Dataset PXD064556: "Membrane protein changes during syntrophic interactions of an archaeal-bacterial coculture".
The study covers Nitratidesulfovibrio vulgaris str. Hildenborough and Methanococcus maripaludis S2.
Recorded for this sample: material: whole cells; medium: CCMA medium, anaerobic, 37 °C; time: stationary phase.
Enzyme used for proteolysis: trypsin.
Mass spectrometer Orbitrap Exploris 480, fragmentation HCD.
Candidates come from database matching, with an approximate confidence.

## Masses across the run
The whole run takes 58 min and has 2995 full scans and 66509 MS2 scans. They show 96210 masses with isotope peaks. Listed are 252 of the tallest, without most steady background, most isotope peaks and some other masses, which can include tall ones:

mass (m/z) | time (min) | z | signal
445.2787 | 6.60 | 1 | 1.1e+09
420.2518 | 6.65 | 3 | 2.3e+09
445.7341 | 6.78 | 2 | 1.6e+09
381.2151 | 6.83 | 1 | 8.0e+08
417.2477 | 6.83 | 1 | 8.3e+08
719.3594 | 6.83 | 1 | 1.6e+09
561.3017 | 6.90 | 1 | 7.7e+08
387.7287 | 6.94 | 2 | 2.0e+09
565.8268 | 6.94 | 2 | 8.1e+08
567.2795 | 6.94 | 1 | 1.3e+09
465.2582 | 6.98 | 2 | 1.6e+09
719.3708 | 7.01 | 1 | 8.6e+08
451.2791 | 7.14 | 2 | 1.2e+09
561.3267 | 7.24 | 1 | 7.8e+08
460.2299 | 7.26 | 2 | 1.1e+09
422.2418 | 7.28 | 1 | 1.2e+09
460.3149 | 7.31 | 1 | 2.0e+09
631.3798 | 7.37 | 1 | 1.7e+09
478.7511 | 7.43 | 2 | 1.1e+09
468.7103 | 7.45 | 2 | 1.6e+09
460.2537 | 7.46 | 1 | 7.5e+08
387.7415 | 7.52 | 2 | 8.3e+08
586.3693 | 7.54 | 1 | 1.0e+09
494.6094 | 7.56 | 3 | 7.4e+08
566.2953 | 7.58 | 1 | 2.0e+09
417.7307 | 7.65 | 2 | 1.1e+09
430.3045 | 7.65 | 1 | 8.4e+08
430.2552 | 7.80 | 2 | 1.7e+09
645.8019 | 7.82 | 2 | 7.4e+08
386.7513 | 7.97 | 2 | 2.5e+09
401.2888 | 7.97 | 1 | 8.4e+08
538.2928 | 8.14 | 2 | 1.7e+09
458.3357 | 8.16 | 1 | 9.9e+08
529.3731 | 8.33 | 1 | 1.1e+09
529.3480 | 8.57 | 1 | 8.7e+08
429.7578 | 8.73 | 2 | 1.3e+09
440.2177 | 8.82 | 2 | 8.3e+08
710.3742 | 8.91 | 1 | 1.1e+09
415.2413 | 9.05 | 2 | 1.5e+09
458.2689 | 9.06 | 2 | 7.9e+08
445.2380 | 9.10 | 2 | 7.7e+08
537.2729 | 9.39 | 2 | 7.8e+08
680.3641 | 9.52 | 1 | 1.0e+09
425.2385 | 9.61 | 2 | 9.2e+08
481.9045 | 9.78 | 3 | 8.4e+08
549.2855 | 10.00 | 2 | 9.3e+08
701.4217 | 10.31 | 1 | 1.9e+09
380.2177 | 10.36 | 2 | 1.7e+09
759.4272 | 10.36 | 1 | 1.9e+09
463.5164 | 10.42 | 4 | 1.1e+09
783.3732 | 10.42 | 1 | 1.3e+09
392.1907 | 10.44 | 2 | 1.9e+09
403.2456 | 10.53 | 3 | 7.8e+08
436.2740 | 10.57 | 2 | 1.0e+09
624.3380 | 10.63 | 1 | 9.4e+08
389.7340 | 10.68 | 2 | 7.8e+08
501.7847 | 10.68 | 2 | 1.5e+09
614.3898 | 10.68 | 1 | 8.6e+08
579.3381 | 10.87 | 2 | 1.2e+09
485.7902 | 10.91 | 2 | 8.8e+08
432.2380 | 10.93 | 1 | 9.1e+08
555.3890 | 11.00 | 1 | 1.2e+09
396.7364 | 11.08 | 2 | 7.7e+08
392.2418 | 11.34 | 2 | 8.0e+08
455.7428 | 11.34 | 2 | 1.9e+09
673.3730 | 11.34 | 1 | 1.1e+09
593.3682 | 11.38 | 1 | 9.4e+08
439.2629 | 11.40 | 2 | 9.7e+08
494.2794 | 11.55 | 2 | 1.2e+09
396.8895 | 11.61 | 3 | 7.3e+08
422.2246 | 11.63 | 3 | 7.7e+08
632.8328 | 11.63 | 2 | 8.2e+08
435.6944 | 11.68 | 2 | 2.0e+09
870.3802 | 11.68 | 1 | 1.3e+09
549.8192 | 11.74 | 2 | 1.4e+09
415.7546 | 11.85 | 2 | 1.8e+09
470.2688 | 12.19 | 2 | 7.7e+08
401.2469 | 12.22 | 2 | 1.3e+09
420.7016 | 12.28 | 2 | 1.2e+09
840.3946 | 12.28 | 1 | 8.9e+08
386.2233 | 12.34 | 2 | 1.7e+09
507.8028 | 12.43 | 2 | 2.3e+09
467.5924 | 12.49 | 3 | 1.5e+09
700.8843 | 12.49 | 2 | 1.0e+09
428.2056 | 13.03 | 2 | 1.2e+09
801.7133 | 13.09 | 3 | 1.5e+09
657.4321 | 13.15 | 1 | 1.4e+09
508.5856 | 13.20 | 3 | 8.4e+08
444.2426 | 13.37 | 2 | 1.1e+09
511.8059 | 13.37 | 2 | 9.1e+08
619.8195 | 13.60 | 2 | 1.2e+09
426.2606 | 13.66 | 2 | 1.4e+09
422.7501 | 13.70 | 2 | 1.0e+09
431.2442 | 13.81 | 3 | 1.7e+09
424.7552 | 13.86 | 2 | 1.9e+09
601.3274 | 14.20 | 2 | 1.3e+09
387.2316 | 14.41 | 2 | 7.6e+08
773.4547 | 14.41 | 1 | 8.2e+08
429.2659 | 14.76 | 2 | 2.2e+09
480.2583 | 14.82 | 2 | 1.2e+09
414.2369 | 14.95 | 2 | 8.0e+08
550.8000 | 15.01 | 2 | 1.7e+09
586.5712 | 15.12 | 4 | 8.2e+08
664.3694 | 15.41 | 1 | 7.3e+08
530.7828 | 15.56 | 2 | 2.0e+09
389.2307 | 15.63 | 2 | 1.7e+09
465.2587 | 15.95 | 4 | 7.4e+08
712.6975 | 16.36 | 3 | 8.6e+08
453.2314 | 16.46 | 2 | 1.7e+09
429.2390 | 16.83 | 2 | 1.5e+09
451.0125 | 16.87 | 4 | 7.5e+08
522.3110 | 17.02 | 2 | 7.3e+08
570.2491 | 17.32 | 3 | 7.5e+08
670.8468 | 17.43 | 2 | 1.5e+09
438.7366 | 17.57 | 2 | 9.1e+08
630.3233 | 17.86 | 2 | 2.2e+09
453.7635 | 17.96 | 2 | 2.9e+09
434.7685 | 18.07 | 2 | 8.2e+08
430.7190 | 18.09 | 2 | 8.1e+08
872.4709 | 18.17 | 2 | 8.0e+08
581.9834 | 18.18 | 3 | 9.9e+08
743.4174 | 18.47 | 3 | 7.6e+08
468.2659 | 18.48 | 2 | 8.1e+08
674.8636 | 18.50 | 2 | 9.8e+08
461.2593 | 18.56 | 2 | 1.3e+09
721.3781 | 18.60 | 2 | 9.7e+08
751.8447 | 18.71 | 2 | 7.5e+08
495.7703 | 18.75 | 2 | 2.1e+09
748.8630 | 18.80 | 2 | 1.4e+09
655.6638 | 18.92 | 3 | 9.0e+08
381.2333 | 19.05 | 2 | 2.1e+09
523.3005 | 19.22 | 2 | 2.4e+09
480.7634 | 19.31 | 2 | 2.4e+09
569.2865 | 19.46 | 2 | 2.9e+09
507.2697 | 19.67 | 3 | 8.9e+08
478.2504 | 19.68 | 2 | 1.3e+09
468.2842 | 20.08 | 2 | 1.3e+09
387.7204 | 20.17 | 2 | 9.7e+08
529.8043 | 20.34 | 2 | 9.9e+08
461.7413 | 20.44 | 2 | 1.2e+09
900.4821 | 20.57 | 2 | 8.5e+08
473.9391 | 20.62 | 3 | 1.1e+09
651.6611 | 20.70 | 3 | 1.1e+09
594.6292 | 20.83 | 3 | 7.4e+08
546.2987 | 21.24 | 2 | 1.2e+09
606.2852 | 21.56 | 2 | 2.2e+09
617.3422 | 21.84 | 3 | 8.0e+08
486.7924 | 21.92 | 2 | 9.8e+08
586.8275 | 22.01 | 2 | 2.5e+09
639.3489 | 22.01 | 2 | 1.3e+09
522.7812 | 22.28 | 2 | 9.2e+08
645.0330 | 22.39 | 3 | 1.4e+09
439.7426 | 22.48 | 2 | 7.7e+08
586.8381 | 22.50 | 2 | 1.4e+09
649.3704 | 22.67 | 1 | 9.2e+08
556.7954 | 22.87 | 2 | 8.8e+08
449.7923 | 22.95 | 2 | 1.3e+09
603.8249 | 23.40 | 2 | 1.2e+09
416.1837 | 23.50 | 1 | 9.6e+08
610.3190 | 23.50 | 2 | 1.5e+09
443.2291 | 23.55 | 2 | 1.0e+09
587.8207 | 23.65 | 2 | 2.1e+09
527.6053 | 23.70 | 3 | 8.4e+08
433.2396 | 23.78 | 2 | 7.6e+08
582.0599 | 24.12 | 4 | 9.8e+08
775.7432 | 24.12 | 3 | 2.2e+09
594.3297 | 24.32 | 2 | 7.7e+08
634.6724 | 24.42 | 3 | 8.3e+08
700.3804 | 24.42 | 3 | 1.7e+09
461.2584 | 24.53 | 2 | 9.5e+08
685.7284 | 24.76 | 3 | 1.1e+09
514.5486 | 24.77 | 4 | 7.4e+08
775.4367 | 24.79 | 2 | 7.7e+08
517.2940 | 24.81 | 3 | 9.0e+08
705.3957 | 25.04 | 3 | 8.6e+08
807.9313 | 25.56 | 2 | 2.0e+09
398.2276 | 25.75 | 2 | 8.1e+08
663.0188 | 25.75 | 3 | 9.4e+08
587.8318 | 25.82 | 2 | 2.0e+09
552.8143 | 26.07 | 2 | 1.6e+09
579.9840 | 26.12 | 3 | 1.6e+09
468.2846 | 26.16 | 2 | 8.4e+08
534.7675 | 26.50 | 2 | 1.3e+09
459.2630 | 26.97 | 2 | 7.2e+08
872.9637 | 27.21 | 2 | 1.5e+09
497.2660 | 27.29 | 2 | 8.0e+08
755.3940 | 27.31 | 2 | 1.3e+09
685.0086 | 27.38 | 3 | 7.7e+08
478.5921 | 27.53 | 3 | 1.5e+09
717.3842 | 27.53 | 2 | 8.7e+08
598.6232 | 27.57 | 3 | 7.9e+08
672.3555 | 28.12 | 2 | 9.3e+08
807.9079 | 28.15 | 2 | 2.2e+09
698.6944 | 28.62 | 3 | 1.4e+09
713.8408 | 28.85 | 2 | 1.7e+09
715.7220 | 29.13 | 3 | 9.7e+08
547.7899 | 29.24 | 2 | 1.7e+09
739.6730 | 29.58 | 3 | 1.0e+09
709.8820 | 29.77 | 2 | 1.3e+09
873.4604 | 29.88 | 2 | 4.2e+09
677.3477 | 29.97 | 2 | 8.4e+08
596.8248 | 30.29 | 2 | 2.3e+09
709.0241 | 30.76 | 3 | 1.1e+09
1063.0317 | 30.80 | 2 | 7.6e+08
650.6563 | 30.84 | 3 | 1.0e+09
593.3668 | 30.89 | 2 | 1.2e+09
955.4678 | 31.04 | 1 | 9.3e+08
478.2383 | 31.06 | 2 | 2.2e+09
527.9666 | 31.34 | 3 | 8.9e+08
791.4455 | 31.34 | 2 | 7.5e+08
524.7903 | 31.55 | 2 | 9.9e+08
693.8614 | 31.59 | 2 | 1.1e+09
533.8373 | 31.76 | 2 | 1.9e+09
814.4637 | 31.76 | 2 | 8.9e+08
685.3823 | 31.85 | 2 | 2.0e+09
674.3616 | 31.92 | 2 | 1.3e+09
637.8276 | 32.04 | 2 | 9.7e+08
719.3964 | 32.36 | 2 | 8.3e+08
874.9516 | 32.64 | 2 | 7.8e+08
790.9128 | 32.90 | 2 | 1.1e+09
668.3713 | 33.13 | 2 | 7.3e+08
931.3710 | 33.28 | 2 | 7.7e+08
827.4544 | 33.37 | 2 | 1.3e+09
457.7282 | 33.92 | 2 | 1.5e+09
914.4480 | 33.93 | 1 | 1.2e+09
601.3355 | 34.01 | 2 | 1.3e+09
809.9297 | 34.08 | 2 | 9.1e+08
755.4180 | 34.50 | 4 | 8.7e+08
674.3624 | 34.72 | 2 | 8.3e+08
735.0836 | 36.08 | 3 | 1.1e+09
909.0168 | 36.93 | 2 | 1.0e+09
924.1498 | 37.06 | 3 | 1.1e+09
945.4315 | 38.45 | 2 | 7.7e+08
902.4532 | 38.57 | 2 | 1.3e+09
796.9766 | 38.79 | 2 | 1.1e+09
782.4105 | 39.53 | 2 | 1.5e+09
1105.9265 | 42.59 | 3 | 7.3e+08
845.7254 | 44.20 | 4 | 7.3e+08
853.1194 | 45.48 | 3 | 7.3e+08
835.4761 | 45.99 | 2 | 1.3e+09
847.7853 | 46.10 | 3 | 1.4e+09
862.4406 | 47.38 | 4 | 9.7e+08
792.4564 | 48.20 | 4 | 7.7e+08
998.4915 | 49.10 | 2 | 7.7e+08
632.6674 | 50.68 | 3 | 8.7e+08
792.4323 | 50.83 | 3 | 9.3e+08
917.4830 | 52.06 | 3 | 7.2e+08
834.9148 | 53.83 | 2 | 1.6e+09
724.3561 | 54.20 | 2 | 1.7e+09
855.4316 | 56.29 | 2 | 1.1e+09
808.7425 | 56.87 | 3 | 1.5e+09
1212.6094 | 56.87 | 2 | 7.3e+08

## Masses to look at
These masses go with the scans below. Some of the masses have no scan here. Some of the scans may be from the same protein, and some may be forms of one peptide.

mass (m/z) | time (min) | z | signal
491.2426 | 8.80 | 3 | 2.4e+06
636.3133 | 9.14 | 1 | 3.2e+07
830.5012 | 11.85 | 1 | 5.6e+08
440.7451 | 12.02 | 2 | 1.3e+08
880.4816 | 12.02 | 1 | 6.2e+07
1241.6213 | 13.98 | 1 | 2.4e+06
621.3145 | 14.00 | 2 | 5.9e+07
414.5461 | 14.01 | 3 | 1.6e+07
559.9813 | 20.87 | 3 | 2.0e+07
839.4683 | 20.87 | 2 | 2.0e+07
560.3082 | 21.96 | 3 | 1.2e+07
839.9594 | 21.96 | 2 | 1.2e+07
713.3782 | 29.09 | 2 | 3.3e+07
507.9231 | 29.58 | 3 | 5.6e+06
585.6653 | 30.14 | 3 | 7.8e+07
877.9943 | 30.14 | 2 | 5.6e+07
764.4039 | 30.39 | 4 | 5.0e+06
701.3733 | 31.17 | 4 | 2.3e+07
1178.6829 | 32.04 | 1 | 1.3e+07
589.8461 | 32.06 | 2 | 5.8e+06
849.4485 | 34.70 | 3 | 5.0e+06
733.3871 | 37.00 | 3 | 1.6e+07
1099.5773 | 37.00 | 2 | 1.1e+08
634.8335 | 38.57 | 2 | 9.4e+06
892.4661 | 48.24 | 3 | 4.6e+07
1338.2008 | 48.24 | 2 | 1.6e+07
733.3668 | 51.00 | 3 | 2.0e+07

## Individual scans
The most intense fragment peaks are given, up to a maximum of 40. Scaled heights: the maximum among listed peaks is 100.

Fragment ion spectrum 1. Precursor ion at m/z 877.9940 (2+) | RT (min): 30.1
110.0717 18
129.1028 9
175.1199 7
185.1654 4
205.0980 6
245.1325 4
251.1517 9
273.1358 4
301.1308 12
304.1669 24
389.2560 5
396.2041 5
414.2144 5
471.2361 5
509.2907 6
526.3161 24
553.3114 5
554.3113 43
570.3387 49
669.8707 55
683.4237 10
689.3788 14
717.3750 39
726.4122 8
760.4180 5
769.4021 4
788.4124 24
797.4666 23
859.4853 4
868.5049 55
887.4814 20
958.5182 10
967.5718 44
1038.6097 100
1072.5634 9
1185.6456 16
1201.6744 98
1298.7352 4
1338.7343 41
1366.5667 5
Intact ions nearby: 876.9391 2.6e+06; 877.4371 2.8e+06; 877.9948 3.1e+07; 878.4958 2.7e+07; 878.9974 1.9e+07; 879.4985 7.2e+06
Top candidate: FGVIHYAVANIPGAVAR
P(correct): 99%
Peak annotations:
175.12,y1
570.34,y6
683.42,y7
797.47,y8
868.50,y9
967.57,y10
1038.61,y11
1201.67,y12
1338.73,y13
669.87,y13²⁺
726.41,y14²⁺
205.10,b2
304.17,b3
554.31,b5
717.38,b6
788.41,b7
887.48,b8
958.52,b9
1072.56,b10
1185.65,b11
553.31,y6-NH3
526.32,a5
689.38,a6
760.42,a7
859.49,a8
251.15,internal-IH
273.14,internal-HY-CO
301.13,internal-HY
414.21,internal-IHY
471.24,internal-HYAV
110.07,immonium H

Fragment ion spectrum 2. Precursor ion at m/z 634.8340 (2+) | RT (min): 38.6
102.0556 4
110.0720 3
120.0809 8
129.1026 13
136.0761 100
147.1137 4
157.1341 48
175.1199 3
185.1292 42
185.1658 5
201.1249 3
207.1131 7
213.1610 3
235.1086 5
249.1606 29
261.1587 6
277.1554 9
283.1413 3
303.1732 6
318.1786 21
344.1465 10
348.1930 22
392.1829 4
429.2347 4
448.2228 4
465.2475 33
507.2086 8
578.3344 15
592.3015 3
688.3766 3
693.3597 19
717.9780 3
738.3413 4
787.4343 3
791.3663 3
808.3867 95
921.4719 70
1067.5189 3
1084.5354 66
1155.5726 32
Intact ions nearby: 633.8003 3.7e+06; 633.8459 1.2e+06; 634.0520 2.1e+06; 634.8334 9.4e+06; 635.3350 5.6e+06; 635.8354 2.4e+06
Top candidate: LAYLDDIFGNK
P(correct): 99%
Peak annotations:
147.11,y1
261.16,y2
318.18,y3
465.25,y4
578.33,y5
693.36,y6
808.39,y7
921.47,y8
1084.54,y9
1155.57,y10
185.13,b2
348.19,b3
129.10,y1-H2O
448.22,y4-NH3
791.37,y7-NH3
1067.52,y9-NH3
157.13,a2
207.11,internal-AY-CO
235.11,internal-AY
249.16,internal-YL-CO
277.16,internal-YL
344.15,internal-LDD
392.18,internal-YLD
507.21,internal-YLDD
120.08,immonium F
136.08,immonium Y

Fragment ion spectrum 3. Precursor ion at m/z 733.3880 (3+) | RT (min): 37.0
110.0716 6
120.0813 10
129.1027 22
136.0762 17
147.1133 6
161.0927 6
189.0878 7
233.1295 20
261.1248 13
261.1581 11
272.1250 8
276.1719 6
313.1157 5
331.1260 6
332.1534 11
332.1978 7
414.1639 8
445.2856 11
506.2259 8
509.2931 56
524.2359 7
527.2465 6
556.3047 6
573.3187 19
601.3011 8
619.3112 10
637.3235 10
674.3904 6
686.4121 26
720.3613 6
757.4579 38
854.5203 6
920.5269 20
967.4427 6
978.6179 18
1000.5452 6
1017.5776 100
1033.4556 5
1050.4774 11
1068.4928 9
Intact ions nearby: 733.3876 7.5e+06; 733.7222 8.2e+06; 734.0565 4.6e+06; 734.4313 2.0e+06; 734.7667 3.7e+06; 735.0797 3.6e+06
Top candidate: TSTYALTNDTLPYALQIANK
P(correct): 99%
Peak annotations:
147.11,y1
261.16,y2
332.20,y3
445.29,y4
757.46,y7
920.53,y8
1017.58,y9
509.29,y9²⁺
189.09,b2
524.24,b5
637.32,b6
967.44,b9
1068.49,b10
129.10,y1-H2O
556.30,y5-NH3
1000.55,y9-NH3
272.13,b3-H2O
506.23,b5-H2O
619.31,b6-H2O
720.36,b7-H2O
1050.48,b10-H2O
161.09,a2
233.13,internal-PY-CO
261.12,internal-PY
313.12,internal-TND-H2O
331.13,internal-TND
136.08,immonium Y

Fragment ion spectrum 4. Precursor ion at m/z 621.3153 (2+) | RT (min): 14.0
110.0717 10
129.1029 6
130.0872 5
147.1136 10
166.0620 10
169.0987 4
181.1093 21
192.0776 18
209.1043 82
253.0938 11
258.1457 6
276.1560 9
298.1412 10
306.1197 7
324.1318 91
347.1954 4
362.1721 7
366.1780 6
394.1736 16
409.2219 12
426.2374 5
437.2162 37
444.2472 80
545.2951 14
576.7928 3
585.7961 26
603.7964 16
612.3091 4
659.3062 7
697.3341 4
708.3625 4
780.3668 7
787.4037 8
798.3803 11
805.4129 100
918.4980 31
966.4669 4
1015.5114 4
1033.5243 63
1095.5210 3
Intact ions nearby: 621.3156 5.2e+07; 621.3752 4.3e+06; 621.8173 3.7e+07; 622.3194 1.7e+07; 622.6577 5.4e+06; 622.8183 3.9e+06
Top candidate: AHDLPYTPAEK
P(correct): 99%
Peak annotations:
147.11,y1
276.16,y2
347.20,y3
444.25,y4
545.30,y5
708.36,y6
805.41,y7
918.50,y8
1033.52,y9
585.80,y10²⁺
209.10,b2
324.13,b3
437.22,b4
697.33,b6
798.38,b7
966.47,b9
1095.52,b10
129.10,y1-H2O
130.09,y1-NH3
258.15,y2-H2O
426.24,y4-H2O
787.40,y7-H2O
1015.51,y9-H2O
576.79,y10-H2O²⁺
306.12,b3-H2O
780.37,b7-H2O
181.11,a2
409.22,a4
612.31,precursor-H2O²⁺
169.10,internal-PA
253.09,internal-HD
298.14,internal-PAE
362.17,internal-PYT
366.18,internal-HDL
659.31,internal-PYTPAE
110.07,immonium H

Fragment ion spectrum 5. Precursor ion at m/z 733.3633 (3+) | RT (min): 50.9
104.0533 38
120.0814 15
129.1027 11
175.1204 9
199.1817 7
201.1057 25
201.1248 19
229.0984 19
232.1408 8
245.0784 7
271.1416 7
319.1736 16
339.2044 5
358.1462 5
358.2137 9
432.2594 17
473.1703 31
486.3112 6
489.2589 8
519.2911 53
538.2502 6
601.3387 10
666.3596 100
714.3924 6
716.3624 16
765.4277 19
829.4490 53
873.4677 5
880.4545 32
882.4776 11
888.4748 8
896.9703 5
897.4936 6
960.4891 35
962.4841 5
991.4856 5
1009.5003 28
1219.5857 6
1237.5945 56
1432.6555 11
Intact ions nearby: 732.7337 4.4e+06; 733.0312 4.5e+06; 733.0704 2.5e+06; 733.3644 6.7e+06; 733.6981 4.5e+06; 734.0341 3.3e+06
Top candidate: not identified

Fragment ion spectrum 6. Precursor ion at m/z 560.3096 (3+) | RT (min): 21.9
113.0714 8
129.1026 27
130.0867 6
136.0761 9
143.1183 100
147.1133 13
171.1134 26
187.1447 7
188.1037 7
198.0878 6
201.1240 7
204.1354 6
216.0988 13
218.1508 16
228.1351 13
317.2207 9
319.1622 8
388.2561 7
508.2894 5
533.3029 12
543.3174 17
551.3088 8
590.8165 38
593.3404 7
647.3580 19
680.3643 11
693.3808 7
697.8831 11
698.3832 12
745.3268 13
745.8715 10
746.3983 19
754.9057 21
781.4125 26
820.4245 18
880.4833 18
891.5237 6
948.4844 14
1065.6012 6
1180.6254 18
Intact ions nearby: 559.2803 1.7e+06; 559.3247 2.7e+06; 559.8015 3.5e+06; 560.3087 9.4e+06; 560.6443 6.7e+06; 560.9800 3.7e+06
Top candidate: GLNTLN(deam)GKVTYEAVAK
P(correct): 85%
Alternative assignments: GLNTIN(deam)GKVTYEAVAK, 10%
Peak annotations under the best match:
147.11,y1
218.15,y2
317.22,y3
388.26,y4
680.36,y6
781.41,y7
880.48,y8
1065.60,y10
533.30,y10²⁺
1180.63,y11
590.82,y11²⁺
647.36,y12²⁺
697.88,y13²⁺
754.91,y14²⁺
171.11,b2
129.10,y1-H2O
130.09,y1-NH3
201.12,y2-NH3
746.40,y14-NH3²⁺
143.12,a2
188.10,internal-NT-CO
198.09,internal-NT-H2O
216.10,internal-NT
228.14,internal-LN
136.08,immonium Y
698.38,y13²⁺ isotope

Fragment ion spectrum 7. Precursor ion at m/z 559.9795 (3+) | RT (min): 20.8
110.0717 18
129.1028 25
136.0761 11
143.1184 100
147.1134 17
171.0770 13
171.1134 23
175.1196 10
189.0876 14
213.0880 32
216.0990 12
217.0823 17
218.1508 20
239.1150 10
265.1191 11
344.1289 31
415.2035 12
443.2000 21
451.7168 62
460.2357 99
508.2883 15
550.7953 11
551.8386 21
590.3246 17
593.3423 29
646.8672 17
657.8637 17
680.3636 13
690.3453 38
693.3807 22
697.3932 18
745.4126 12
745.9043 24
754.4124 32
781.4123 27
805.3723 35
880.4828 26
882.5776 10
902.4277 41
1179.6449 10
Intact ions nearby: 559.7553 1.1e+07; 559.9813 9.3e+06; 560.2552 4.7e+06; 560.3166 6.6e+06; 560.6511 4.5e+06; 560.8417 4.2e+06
Top candidate: GLNTLNGKVTYEAVAK
P(correct): 50%
Alternative assignments: GLNTINGKVTYEAVAK, 50%
Peak annotations under the best match:
147.11,y1
218.15,y2
680.36,y6
781.41,y7
880.48,y8
1179.64,y11
590.32,y11²⁺
646.87,y12²⁺
697.39,y13²⁺
754.41,y14²⁺
171.11,b2
129.10,y1-H2O
745.41,y14-H2O²⁺
745.90,y14-NH3²⁺
143.12,a2
136.08,immonium Y
Probably mixed in: TDPDMVPGMR/2 at m/z 559.76, with y1 175.12, b2 217.08, y4 460.24, y6 690.35, y7 805.37, y8 902.43

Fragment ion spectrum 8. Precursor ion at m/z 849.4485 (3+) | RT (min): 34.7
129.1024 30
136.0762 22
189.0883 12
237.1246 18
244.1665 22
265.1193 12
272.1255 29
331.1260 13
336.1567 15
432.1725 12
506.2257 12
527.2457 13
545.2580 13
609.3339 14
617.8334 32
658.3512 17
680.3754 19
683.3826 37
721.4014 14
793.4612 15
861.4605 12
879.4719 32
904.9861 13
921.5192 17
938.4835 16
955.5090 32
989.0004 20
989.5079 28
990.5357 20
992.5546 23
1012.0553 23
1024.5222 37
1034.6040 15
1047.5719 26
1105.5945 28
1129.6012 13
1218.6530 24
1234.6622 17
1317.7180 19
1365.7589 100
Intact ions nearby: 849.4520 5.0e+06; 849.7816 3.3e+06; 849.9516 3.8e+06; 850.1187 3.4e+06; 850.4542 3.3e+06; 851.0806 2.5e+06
Compared with scan 3, the neutral mass is about 348.18 Da heavier. The peaks in common include that scan's b2. Moved by the same mass, divided by the ion's charge: scan 3's y2 to 609.33 (y5 here), y3 to 680.38 (y6 here), y4 to 793.46 (y7 here), y9 to 1365.76 (y12 here), y9²⁺ to 683.38 (y12²⁺ here).
Top candidate: TSTYALTNDTLPYALQIANKGYK
P(correct): 99%
Peak annotations:
609.33,y5
680.38,y6
793.46,y7
921.52,y8
1034.60,y9
1365.76,y12
683.38,y12²⁺
904.99,y16²⁺
955.51,y17²⁺
1012.06,y18²⁺
1047.57,y19²⁺
189.09,b2
129.10,y1-H2O
272.13,b3-H2O
506.23,b5-H2O
237.12,internal-TY-CO
265.12,internal-TY
331.13,internal-TND
336.16,internal-TYA
432.17,internal-TNDT
136.08,immonium Y

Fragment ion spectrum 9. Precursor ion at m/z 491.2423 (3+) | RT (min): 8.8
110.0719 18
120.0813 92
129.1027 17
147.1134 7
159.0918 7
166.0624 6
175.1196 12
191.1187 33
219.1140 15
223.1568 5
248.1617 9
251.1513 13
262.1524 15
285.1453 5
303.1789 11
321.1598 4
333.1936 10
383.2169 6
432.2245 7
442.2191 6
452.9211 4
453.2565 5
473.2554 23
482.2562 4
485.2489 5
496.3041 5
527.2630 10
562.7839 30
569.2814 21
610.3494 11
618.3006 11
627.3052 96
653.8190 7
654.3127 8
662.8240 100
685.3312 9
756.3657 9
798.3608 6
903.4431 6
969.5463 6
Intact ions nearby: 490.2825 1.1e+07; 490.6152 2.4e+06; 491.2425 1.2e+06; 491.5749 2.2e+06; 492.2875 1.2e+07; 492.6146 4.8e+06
Top candidate: FAEAVRGGDHEAGR
P(correct): 99%
Peak annotations:
175.12,y1
303.18,y3
432.22,y4
569.28,y5
285.15,y5²⁺
527.26,y10²⁺
562.78,y11²⁺
627.31,y12²⁺
662.82,y13²⁺
442.22,y13³⁺
219.11,b2
903.44,b9
618.30,y12-H2O²⁺
653.82,y13-H2O²⁺
654.31,y13-NH3²⁺
191.12,a2
110.07,immonium H
120.08,immonium F

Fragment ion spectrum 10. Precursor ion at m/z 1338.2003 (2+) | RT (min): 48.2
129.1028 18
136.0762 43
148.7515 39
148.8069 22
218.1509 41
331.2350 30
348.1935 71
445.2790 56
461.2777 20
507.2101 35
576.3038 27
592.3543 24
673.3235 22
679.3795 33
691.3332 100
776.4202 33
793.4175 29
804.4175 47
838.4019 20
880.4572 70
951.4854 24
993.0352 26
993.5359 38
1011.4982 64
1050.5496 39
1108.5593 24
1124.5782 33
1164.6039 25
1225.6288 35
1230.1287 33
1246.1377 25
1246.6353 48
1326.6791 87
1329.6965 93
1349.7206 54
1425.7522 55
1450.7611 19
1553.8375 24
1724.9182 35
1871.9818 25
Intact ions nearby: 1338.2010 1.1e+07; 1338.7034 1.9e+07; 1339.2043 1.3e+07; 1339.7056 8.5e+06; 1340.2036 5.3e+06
Against scan 2, the neutral mass is about 1406.73 Da heavier. The peaks in common include scan 2's b3. Shifted by that mass: scan 2's y1 to 1553.84 (y14 here), y3 to 1724.92 (y16 here), y4 to 1871.98 (y17 here).
Top candidate: LAYLDDIFGNKVTTLMSNSFNIAK
P(correct): 99%
Peak annotations:
218.15,y2
331.24,y3
445.28,y4
592.35,y5
679.38,y6
793.42,y7
880.46,y8
1011.50,y9
1124.58,y10
1225.63,y11
1326.68,y12
1425.75,y13
1553.84,y14
1724.92,y16
1871.98,y17
993.04,y18²⁺
1050.55,y19²⁺
1164.60,y21²⁺
1246.14,y22²⁺
348.19,b3
461.28,b4
576.30,b5
691.33,b6
804.42,b7
951.49,b8
1349.72,b12
1450.76,b13
129.10,y1-H2O
673.32,b6-H2O
776.42,a7
507.21,internal-YLDD
136.08,immonium Y
993.54,y18²⁺ isotope
1246.64,y22²⁺ isotope

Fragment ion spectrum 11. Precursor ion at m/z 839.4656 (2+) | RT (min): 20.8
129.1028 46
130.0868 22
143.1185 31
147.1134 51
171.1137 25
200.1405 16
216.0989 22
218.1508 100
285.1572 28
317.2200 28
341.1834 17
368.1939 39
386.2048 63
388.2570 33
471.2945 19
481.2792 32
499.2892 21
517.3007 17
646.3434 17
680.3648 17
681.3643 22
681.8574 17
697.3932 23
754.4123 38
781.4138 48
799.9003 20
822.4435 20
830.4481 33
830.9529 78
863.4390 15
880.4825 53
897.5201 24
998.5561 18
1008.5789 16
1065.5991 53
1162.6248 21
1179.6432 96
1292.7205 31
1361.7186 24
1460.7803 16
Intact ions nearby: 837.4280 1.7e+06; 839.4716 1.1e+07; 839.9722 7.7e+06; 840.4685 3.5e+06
Top candidate: GLNTLNGKVTYEAVAK
P(correct): 50%
Alternative assignments: GLNTINGKVTYEAVAK, 50%
Peak annotations under the best match:
147.11,y1
218.15,y2
317.22,y3
388.26,y4
517.30,y5
680.36,y6
781.41,y7
880.48,y8
1008.58,y9
1065.60,y10
1179.64,y11
1292.72,y12
697.39,y13²⁺
754.41,y14²⁺
171.11,b2
285.16,b3
386.20,b4
499.29,b5
897.52,b9
1361.72,b13
681.36,b13²⁺
1460.78,b14
129.10,y1-H2O
130.09,y1-NH3
200.14,y2-H2O
1162.62,y11-NH3
368.19,b4-H2O
481.28,b5-H2O
143.12,a2
471.29,a5
830.95,precursor-NH3²⁺
216.10,internal-NT

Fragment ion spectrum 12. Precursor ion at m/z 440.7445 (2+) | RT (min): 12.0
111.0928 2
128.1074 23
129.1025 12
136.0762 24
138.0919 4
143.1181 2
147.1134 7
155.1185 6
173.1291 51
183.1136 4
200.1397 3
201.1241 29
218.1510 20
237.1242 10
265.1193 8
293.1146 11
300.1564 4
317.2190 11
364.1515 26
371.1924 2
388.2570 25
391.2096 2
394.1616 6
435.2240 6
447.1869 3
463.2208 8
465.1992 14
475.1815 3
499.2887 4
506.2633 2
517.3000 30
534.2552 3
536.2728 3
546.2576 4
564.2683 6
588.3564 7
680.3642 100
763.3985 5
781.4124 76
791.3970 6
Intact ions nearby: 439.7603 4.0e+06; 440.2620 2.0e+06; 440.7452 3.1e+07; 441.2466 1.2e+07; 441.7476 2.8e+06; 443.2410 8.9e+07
Against scan 6, the neutral mass is about 798.43 Da lighter. The peaks in common include scan 6's y1, y2, y3, y4, y6 and y7.
Top candidate: VTYEAVAK
P(correct): 99%
Peak annotations:
147.11,y1
218.15,y2
317.22,y3
388.26,y4
517.30,y5
680.36,y6
781.41,y7
391.21,y7²⁺
201.12,b2
564.27,b5
129.10,y1-H2O
200.14,y2-H2O
499.29,y5-H2O
763.40,y7-H2O
183.11,b2-H2O
546.26,b5-H2O
173.13,a2
536.27,a5
237.12,internal-TY-CO
265.12,internal-TY
293.11,internal-YE
300.16,internal-EAV
364.15,internal-YEA
371.19,internal-EAVA
394.16,internal-TYE
463.22,internal-YEAV
465.20,internal-TYEA
136.08,immonium Y

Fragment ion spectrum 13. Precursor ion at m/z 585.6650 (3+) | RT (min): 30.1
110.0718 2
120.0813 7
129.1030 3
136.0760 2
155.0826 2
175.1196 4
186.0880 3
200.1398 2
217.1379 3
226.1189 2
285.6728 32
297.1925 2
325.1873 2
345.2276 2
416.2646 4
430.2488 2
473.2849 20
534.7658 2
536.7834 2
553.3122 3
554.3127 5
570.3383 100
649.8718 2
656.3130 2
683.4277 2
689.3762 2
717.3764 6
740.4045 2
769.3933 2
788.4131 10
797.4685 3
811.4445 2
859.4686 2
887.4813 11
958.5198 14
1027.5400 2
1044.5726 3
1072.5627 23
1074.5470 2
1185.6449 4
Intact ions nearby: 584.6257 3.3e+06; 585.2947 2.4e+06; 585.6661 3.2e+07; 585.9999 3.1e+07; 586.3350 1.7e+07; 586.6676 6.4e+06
The same neutral mass as scan 1, in a different charge state and at about the same time. The peaks in common include that scan's b8, b9, b10, b11, y1, y6, y7 and y8.
Top candidate: FGVIHYAVANIPGAVAR
P(correct): 99%
Peak annotations:
175.12,y1
345.23,y3
416.26,y4
473.28,y5
570.34,y6
285.67,y6²⁺
683.43,y7
797.47,y8
554.31,b5
717.38,b6
788.41,b7
887.48,b8
958.52,b9
1072.56,b10
536.78,b10²⁺
1185.64,b11
553.31,y6-NH3
689.38,a6
1044.57,a10
155.08,internal-PG
186.09,internal-AN
226.12,internal-PGA
325.19,internal-NIP
110.07,immonium H
120.08,immonium F
136.08,immonium Y

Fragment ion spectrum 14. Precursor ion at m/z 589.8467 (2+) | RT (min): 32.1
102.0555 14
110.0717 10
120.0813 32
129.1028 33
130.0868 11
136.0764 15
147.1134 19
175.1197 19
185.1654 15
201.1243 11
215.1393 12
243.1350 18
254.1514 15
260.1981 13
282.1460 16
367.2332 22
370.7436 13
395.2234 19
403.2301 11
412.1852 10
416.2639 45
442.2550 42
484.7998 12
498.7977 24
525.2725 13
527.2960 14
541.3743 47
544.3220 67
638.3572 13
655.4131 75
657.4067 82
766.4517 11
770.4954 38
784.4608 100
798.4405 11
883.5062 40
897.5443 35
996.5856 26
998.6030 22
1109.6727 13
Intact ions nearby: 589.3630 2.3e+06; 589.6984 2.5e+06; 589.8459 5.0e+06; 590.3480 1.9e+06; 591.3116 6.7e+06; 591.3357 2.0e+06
Top candidate: (pyro)-QAVIENPALLK
P(correct): 99%
Peak annotations:
147.11,y1
260.20,y2
541.37,y5
655.41,y6
784.46,y7
897.54,y8
282.15,b3
129.10,y1-H2O
130.09,y1-NH3
766.45,y7-H2O
254.15,a3
412.19,internal-ENPA
102.06,immonium E

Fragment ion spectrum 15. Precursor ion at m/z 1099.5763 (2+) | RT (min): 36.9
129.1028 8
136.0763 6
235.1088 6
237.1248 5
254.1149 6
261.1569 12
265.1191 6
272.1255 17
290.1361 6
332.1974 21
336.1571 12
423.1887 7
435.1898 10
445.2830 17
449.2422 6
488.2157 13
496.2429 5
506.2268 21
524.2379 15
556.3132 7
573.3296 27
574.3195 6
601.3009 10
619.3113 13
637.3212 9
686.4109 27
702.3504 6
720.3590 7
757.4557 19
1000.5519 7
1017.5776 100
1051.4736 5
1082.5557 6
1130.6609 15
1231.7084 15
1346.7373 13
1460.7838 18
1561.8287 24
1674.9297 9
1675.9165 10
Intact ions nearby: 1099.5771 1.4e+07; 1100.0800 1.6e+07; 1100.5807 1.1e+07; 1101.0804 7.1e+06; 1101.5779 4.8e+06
The same neutral mass as scan 3, at another charge and at about the same time. The peaks in common include that scan's b5, b6, y2, y3, y4, y7 and y9.
Top candidate: TSTYALTNDTLPYALQIANK
P(correct): 99%
Peak annotations:
261.16,y2
332.20,y3
445.28,y4
757.46,y7
1017.58,y9
1130.66,y10
1231.71,y11
1346.74,y12
1460.78,y13
1561.83,y14
290.14,b3
524.24,b5
637.32,b6
129.10,y1-H2O
556.31,y5-NH3
1000.55,y9-NH3
272.13,b3-H2O
435.19,b4-H2O
506.23,b5-H2O
619.31,b6-H2O
720.36,b7-H2O
496.24,a5
235.11,internal-YA
237.12,internal-TY-CO
265.12,internal-TY
336.16,internal-TYA
423.19,internal-STYA
449.24,internal-TYAL
136.08,immonium Y

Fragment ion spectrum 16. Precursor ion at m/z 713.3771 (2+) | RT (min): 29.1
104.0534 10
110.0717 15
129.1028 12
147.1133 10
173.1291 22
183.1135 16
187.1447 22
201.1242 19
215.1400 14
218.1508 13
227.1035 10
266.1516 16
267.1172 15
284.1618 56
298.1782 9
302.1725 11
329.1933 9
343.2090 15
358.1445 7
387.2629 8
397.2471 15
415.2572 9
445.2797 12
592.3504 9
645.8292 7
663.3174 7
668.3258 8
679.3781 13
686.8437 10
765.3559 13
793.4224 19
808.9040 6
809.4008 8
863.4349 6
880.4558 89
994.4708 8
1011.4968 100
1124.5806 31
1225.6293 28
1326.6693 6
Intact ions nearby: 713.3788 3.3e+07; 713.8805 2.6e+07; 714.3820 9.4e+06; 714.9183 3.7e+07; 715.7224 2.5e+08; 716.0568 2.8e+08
Relative to scan 10, this peptide measures about 1249.65 Da lighter. The peaks in common include that scan's y5, y6, y7, y8, y9, y10, y11 and y12.
Top candidate: VTTLMSNSFNIAK
P(correct): 99%
Peak annotations:
147.11,y1
218.15,y2
445.28,y4
592.35,y5
679.38,y6
793.42,y7
880.46,y8
1011.50,y9
1124.58,y10
1225.63,y11
1326.67,y12
201.12,b2
302.17,b3
415.26,b4
129.10,y1-H2O
863.43,y8-NH3
994.47,y9-NH3
183.11,b2-H2O
284.16,b3-H2O
397.25,b4-H2O
173.13,a2
387.26,a4
187.14,internal-TL-CO
215.14,internal-TL
104.05,immonium M

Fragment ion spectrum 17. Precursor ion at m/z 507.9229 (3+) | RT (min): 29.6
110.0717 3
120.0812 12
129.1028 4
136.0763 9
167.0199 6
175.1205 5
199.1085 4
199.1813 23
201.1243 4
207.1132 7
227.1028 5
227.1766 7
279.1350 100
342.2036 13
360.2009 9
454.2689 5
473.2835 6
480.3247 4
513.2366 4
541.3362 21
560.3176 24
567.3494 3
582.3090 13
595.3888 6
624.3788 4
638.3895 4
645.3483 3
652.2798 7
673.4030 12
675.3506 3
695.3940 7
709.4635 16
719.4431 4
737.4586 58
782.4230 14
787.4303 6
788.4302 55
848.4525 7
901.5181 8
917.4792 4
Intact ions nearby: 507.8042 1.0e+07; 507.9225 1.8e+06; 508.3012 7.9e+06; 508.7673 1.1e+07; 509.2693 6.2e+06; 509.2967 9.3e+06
Top candidate: GSETFSAFLAQAHR
P(correct): 60%
Alternative assignments: anything else, 40%
Peak annotations:
175.12,y1
582.31,y5
695.39,y6
110.07,immonium H
120.08,immonium F
Probably mixed in: LLDISLGGAR/2 at m/z 507.80, with b2 227.18, b3 342.20, y4 360.20, y5 473.28, y6 560.32, y7 673.40, y8 788.43

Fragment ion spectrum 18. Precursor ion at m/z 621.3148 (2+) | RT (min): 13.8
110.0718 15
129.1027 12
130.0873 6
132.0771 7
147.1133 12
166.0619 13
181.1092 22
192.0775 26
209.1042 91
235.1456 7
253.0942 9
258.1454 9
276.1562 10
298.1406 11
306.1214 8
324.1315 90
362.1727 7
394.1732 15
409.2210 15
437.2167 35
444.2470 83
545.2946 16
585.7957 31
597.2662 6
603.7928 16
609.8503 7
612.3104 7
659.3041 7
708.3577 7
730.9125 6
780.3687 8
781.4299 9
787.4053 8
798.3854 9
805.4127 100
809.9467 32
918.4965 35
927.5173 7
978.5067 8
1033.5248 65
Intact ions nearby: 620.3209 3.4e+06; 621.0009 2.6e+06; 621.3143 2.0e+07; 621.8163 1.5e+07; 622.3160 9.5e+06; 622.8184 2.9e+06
Same precursor as scan 4 and at about the same time. The peaks in common include scan 4's y2, y4, y5, y6, y7, y8, y9 and y10²⁺.
Top candidate: AHDLPYTPAEK
P(correct): 99%
Peak annotations:
147.11,y1
276.16,y2
444.25,y4
545.29,y5
708.36,y6
805.41,y7
918.50,y8
1033.52,y9
585.80,y10²⁺
209.10,b2
324.13,b3
437.22,b4
798.39,b7
129.10,y1-H2O
130.09,y1-NH3
258.15,y2-H2O
787.41,y7-H2O
306.12,b3-H2O
780.37,b7-H2O
181.11,a2
409.22,a4
612.31,precursor-H2O²⁺
253.09,internal-HD
298.14,internal-PAE
362.17,internal-PYT
659.30,internal-PYTPAE
110.07,immonium H

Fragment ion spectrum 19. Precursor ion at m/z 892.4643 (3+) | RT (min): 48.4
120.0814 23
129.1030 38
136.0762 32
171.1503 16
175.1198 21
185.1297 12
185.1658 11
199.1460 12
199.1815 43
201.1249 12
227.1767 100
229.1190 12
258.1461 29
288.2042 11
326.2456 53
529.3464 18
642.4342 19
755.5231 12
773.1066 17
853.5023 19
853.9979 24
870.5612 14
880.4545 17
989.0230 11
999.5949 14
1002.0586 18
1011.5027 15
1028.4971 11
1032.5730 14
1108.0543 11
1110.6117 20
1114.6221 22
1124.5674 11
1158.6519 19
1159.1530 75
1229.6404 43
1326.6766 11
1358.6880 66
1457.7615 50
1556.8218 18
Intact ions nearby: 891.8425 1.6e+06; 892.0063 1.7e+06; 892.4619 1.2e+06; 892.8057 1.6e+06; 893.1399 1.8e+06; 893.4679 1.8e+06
The same neutral mass as scan 10, at another charge and at about the same time. Recurring here: scan 10's y8, y9, y10 and y12.
Top candidate: LAYLDDIFGNKVTTLMSNSFNIAK
P(correct): 90%
Peak annotations:
880.45,y8
1011.50,y9
1124.57,y10
1326.68,y12
1108.05,y20²⁺
185.13,b2
1229.64,b22²⁺
129.10,y1-H2O
201.12,y2-NH3
120.08,immonium F
136.08,immonium Y
Probably mixed in: ILVVEDDEDILQLLR/2 at m/z 892.01, with y1 175.12, b2 227.18, y2 288.20, b3 326.25, y4 529.35, y5 642.43, y11 1358.69, y12 1457.76, y13 1556.82

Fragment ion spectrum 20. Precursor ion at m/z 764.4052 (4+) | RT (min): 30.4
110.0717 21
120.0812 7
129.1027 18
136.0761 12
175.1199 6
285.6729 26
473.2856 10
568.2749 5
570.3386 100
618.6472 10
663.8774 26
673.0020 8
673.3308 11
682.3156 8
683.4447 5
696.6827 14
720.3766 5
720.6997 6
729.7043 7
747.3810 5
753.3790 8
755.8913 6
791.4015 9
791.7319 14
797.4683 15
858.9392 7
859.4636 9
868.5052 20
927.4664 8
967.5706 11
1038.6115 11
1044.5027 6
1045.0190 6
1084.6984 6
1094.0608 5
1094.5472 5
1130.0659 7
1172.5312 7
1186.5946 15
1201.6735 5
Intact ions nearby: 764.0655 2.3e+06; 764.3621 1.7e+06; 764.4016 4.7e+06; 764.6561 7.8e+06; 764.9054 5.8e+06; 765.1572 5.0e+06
Against scan 1, this peptide measures about 1299.62 Da heavier. Recurring here: that scan's y1, y6, y8, y9, y10, y11 and y12.
Top candidate: ITTHDNPTYEKFGVIHYAVANIPGAVAR
P(correct): 90%
Peak annotations:
175.12,y1
473.29,y5
570.34,y6
285.67,y6²⁺
797.47,y8
868.51,y9
967.57,y10
1038.61,y11
1201.67,y12
568.27,b5
682.32,b6
1172.53,b10
858.94,b15²⁺
927.47,b16²⁺
618.65,b16³⁺
673.00,b17³⁺
696.68,b18³⁺
1094.06,b19²⁺
729.70,b19³⁺
753.38,b20³⁺
1186.59,b21²⁺
791.40,b21³⁺
110.07,immonium H
120.08,immonium F
136.08,immonium Y
673.33,b17³⁺ isotope
791.73,b21³⁺ isotope

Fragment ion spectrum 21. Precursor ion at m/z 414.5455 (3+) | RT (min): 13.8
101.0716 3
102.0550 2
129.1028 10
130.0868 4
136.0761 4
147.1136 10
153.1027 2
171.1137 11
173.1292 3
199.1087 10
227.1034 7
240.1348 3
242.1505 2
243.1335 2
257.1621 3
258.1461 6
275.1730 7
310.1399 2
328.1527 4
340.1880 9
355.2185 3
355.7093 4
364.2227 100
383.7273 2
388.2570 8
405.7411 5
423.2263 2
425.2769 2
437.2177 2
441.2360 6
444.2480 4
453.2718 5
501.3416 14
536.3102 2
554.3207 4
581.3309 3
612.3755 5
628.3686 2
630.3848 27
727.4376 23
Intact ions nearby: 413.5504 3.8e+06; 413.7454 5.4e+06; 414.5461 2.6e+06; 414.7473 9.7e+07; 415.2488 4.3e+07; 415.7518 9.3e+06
The same neutral mass as scan 18, in a different charge state and at about the same time. The peaks in common include that scan's b4, y1 and y4.
Top candidate: AHDLPYTPAEK
P(correct): 90%
Peak annotations:
147.11,y1
444.25,y4
437.22,b4
129.10,y1-H2O
130.09,y1-NH3
258.15,y2-H2O
102.06,immonium E
136.08,immonium Y

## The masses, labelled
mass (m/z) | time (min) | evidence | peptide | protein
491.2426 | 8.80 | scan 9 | FAEAVRGGDHEAGR | Uncharacterized protein (Q72D44)
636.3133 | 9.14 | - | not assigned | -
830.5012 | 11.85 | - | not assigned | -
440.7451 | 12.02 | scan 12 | VTYEAVAK | ald
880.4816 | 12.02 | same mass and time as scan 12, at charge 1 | VTYEAVAK | ald
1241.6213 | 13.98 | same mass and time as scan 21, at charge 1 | AHDLPYTPAEK | ald
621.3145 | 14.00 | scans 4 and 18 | AHDLPYTPAEK | ald
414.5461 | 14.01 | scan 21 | AHDLPYTPAEK | ald
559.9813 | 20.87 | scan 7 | GLNTLNGKVTYEAVAK (I or L uncertain) | ald
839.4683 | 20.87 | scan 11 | GLNTLNGKVTYEAVAK (I or L uncertain) | ald
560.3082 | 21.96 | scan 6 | GLNTLN(deam)GKVTYEAVAK | ald
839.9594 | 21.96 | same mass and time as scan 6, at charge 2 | GLNTLN(deam)GKVTYEAVAK | ald
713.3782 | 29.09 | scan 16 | VTTLMSNSFNIAK | ald
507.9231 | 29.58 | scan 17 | GSETFSAFLAQAHR (uncertain) | Uncharacterized protein (Q72D44), if the peptide is right
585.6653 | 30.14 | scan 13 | FGVIHYAVANIPGAVAR | ald
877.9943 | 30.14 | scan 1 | FGVIHYAVANIPGAVAR | ald
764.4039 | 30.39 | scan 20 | ITTHDNPTYEKFGVIHYAVANIPGAVAR | ald
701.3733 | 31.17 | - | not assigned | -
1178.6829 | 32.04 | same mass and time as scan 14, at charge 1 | (pyro)-QAVIENPALLK | ald
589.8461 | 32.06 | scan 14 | (pyro)-QAVIENPALLK | ald
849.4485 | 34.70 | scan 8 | TSTYALTNDTLPYALQIANKGYK | ald
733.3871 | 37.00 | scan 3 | TSTYALTNDTLPYALQIANK | ald
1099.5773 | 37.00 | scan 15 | TSTYALTNDTLPYALQIANK | ald
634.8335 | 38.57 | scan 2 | LAYLDDIFGNK | ald
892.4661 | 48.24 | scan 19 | LAYLDDIFGNKVTTLMSNSFNIAK | ald
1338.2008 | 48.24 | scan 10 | LAYLDDIFGNKVTTLMSNSFNIAK | ald
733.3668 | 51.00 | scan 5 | not assigned | -

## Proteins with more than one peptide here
- Scans 1, 2, 3, 4, 6, 7, 8, 10, 11, 12, 13, 14, 15, 16, 18, 19, 20 and 21: 11 peptides of Alanine dehydrogenase (ald, Q6LX40, Methanococcus maripaludis). These scans cover residues 204-227 and 281-369 of its 373 residues.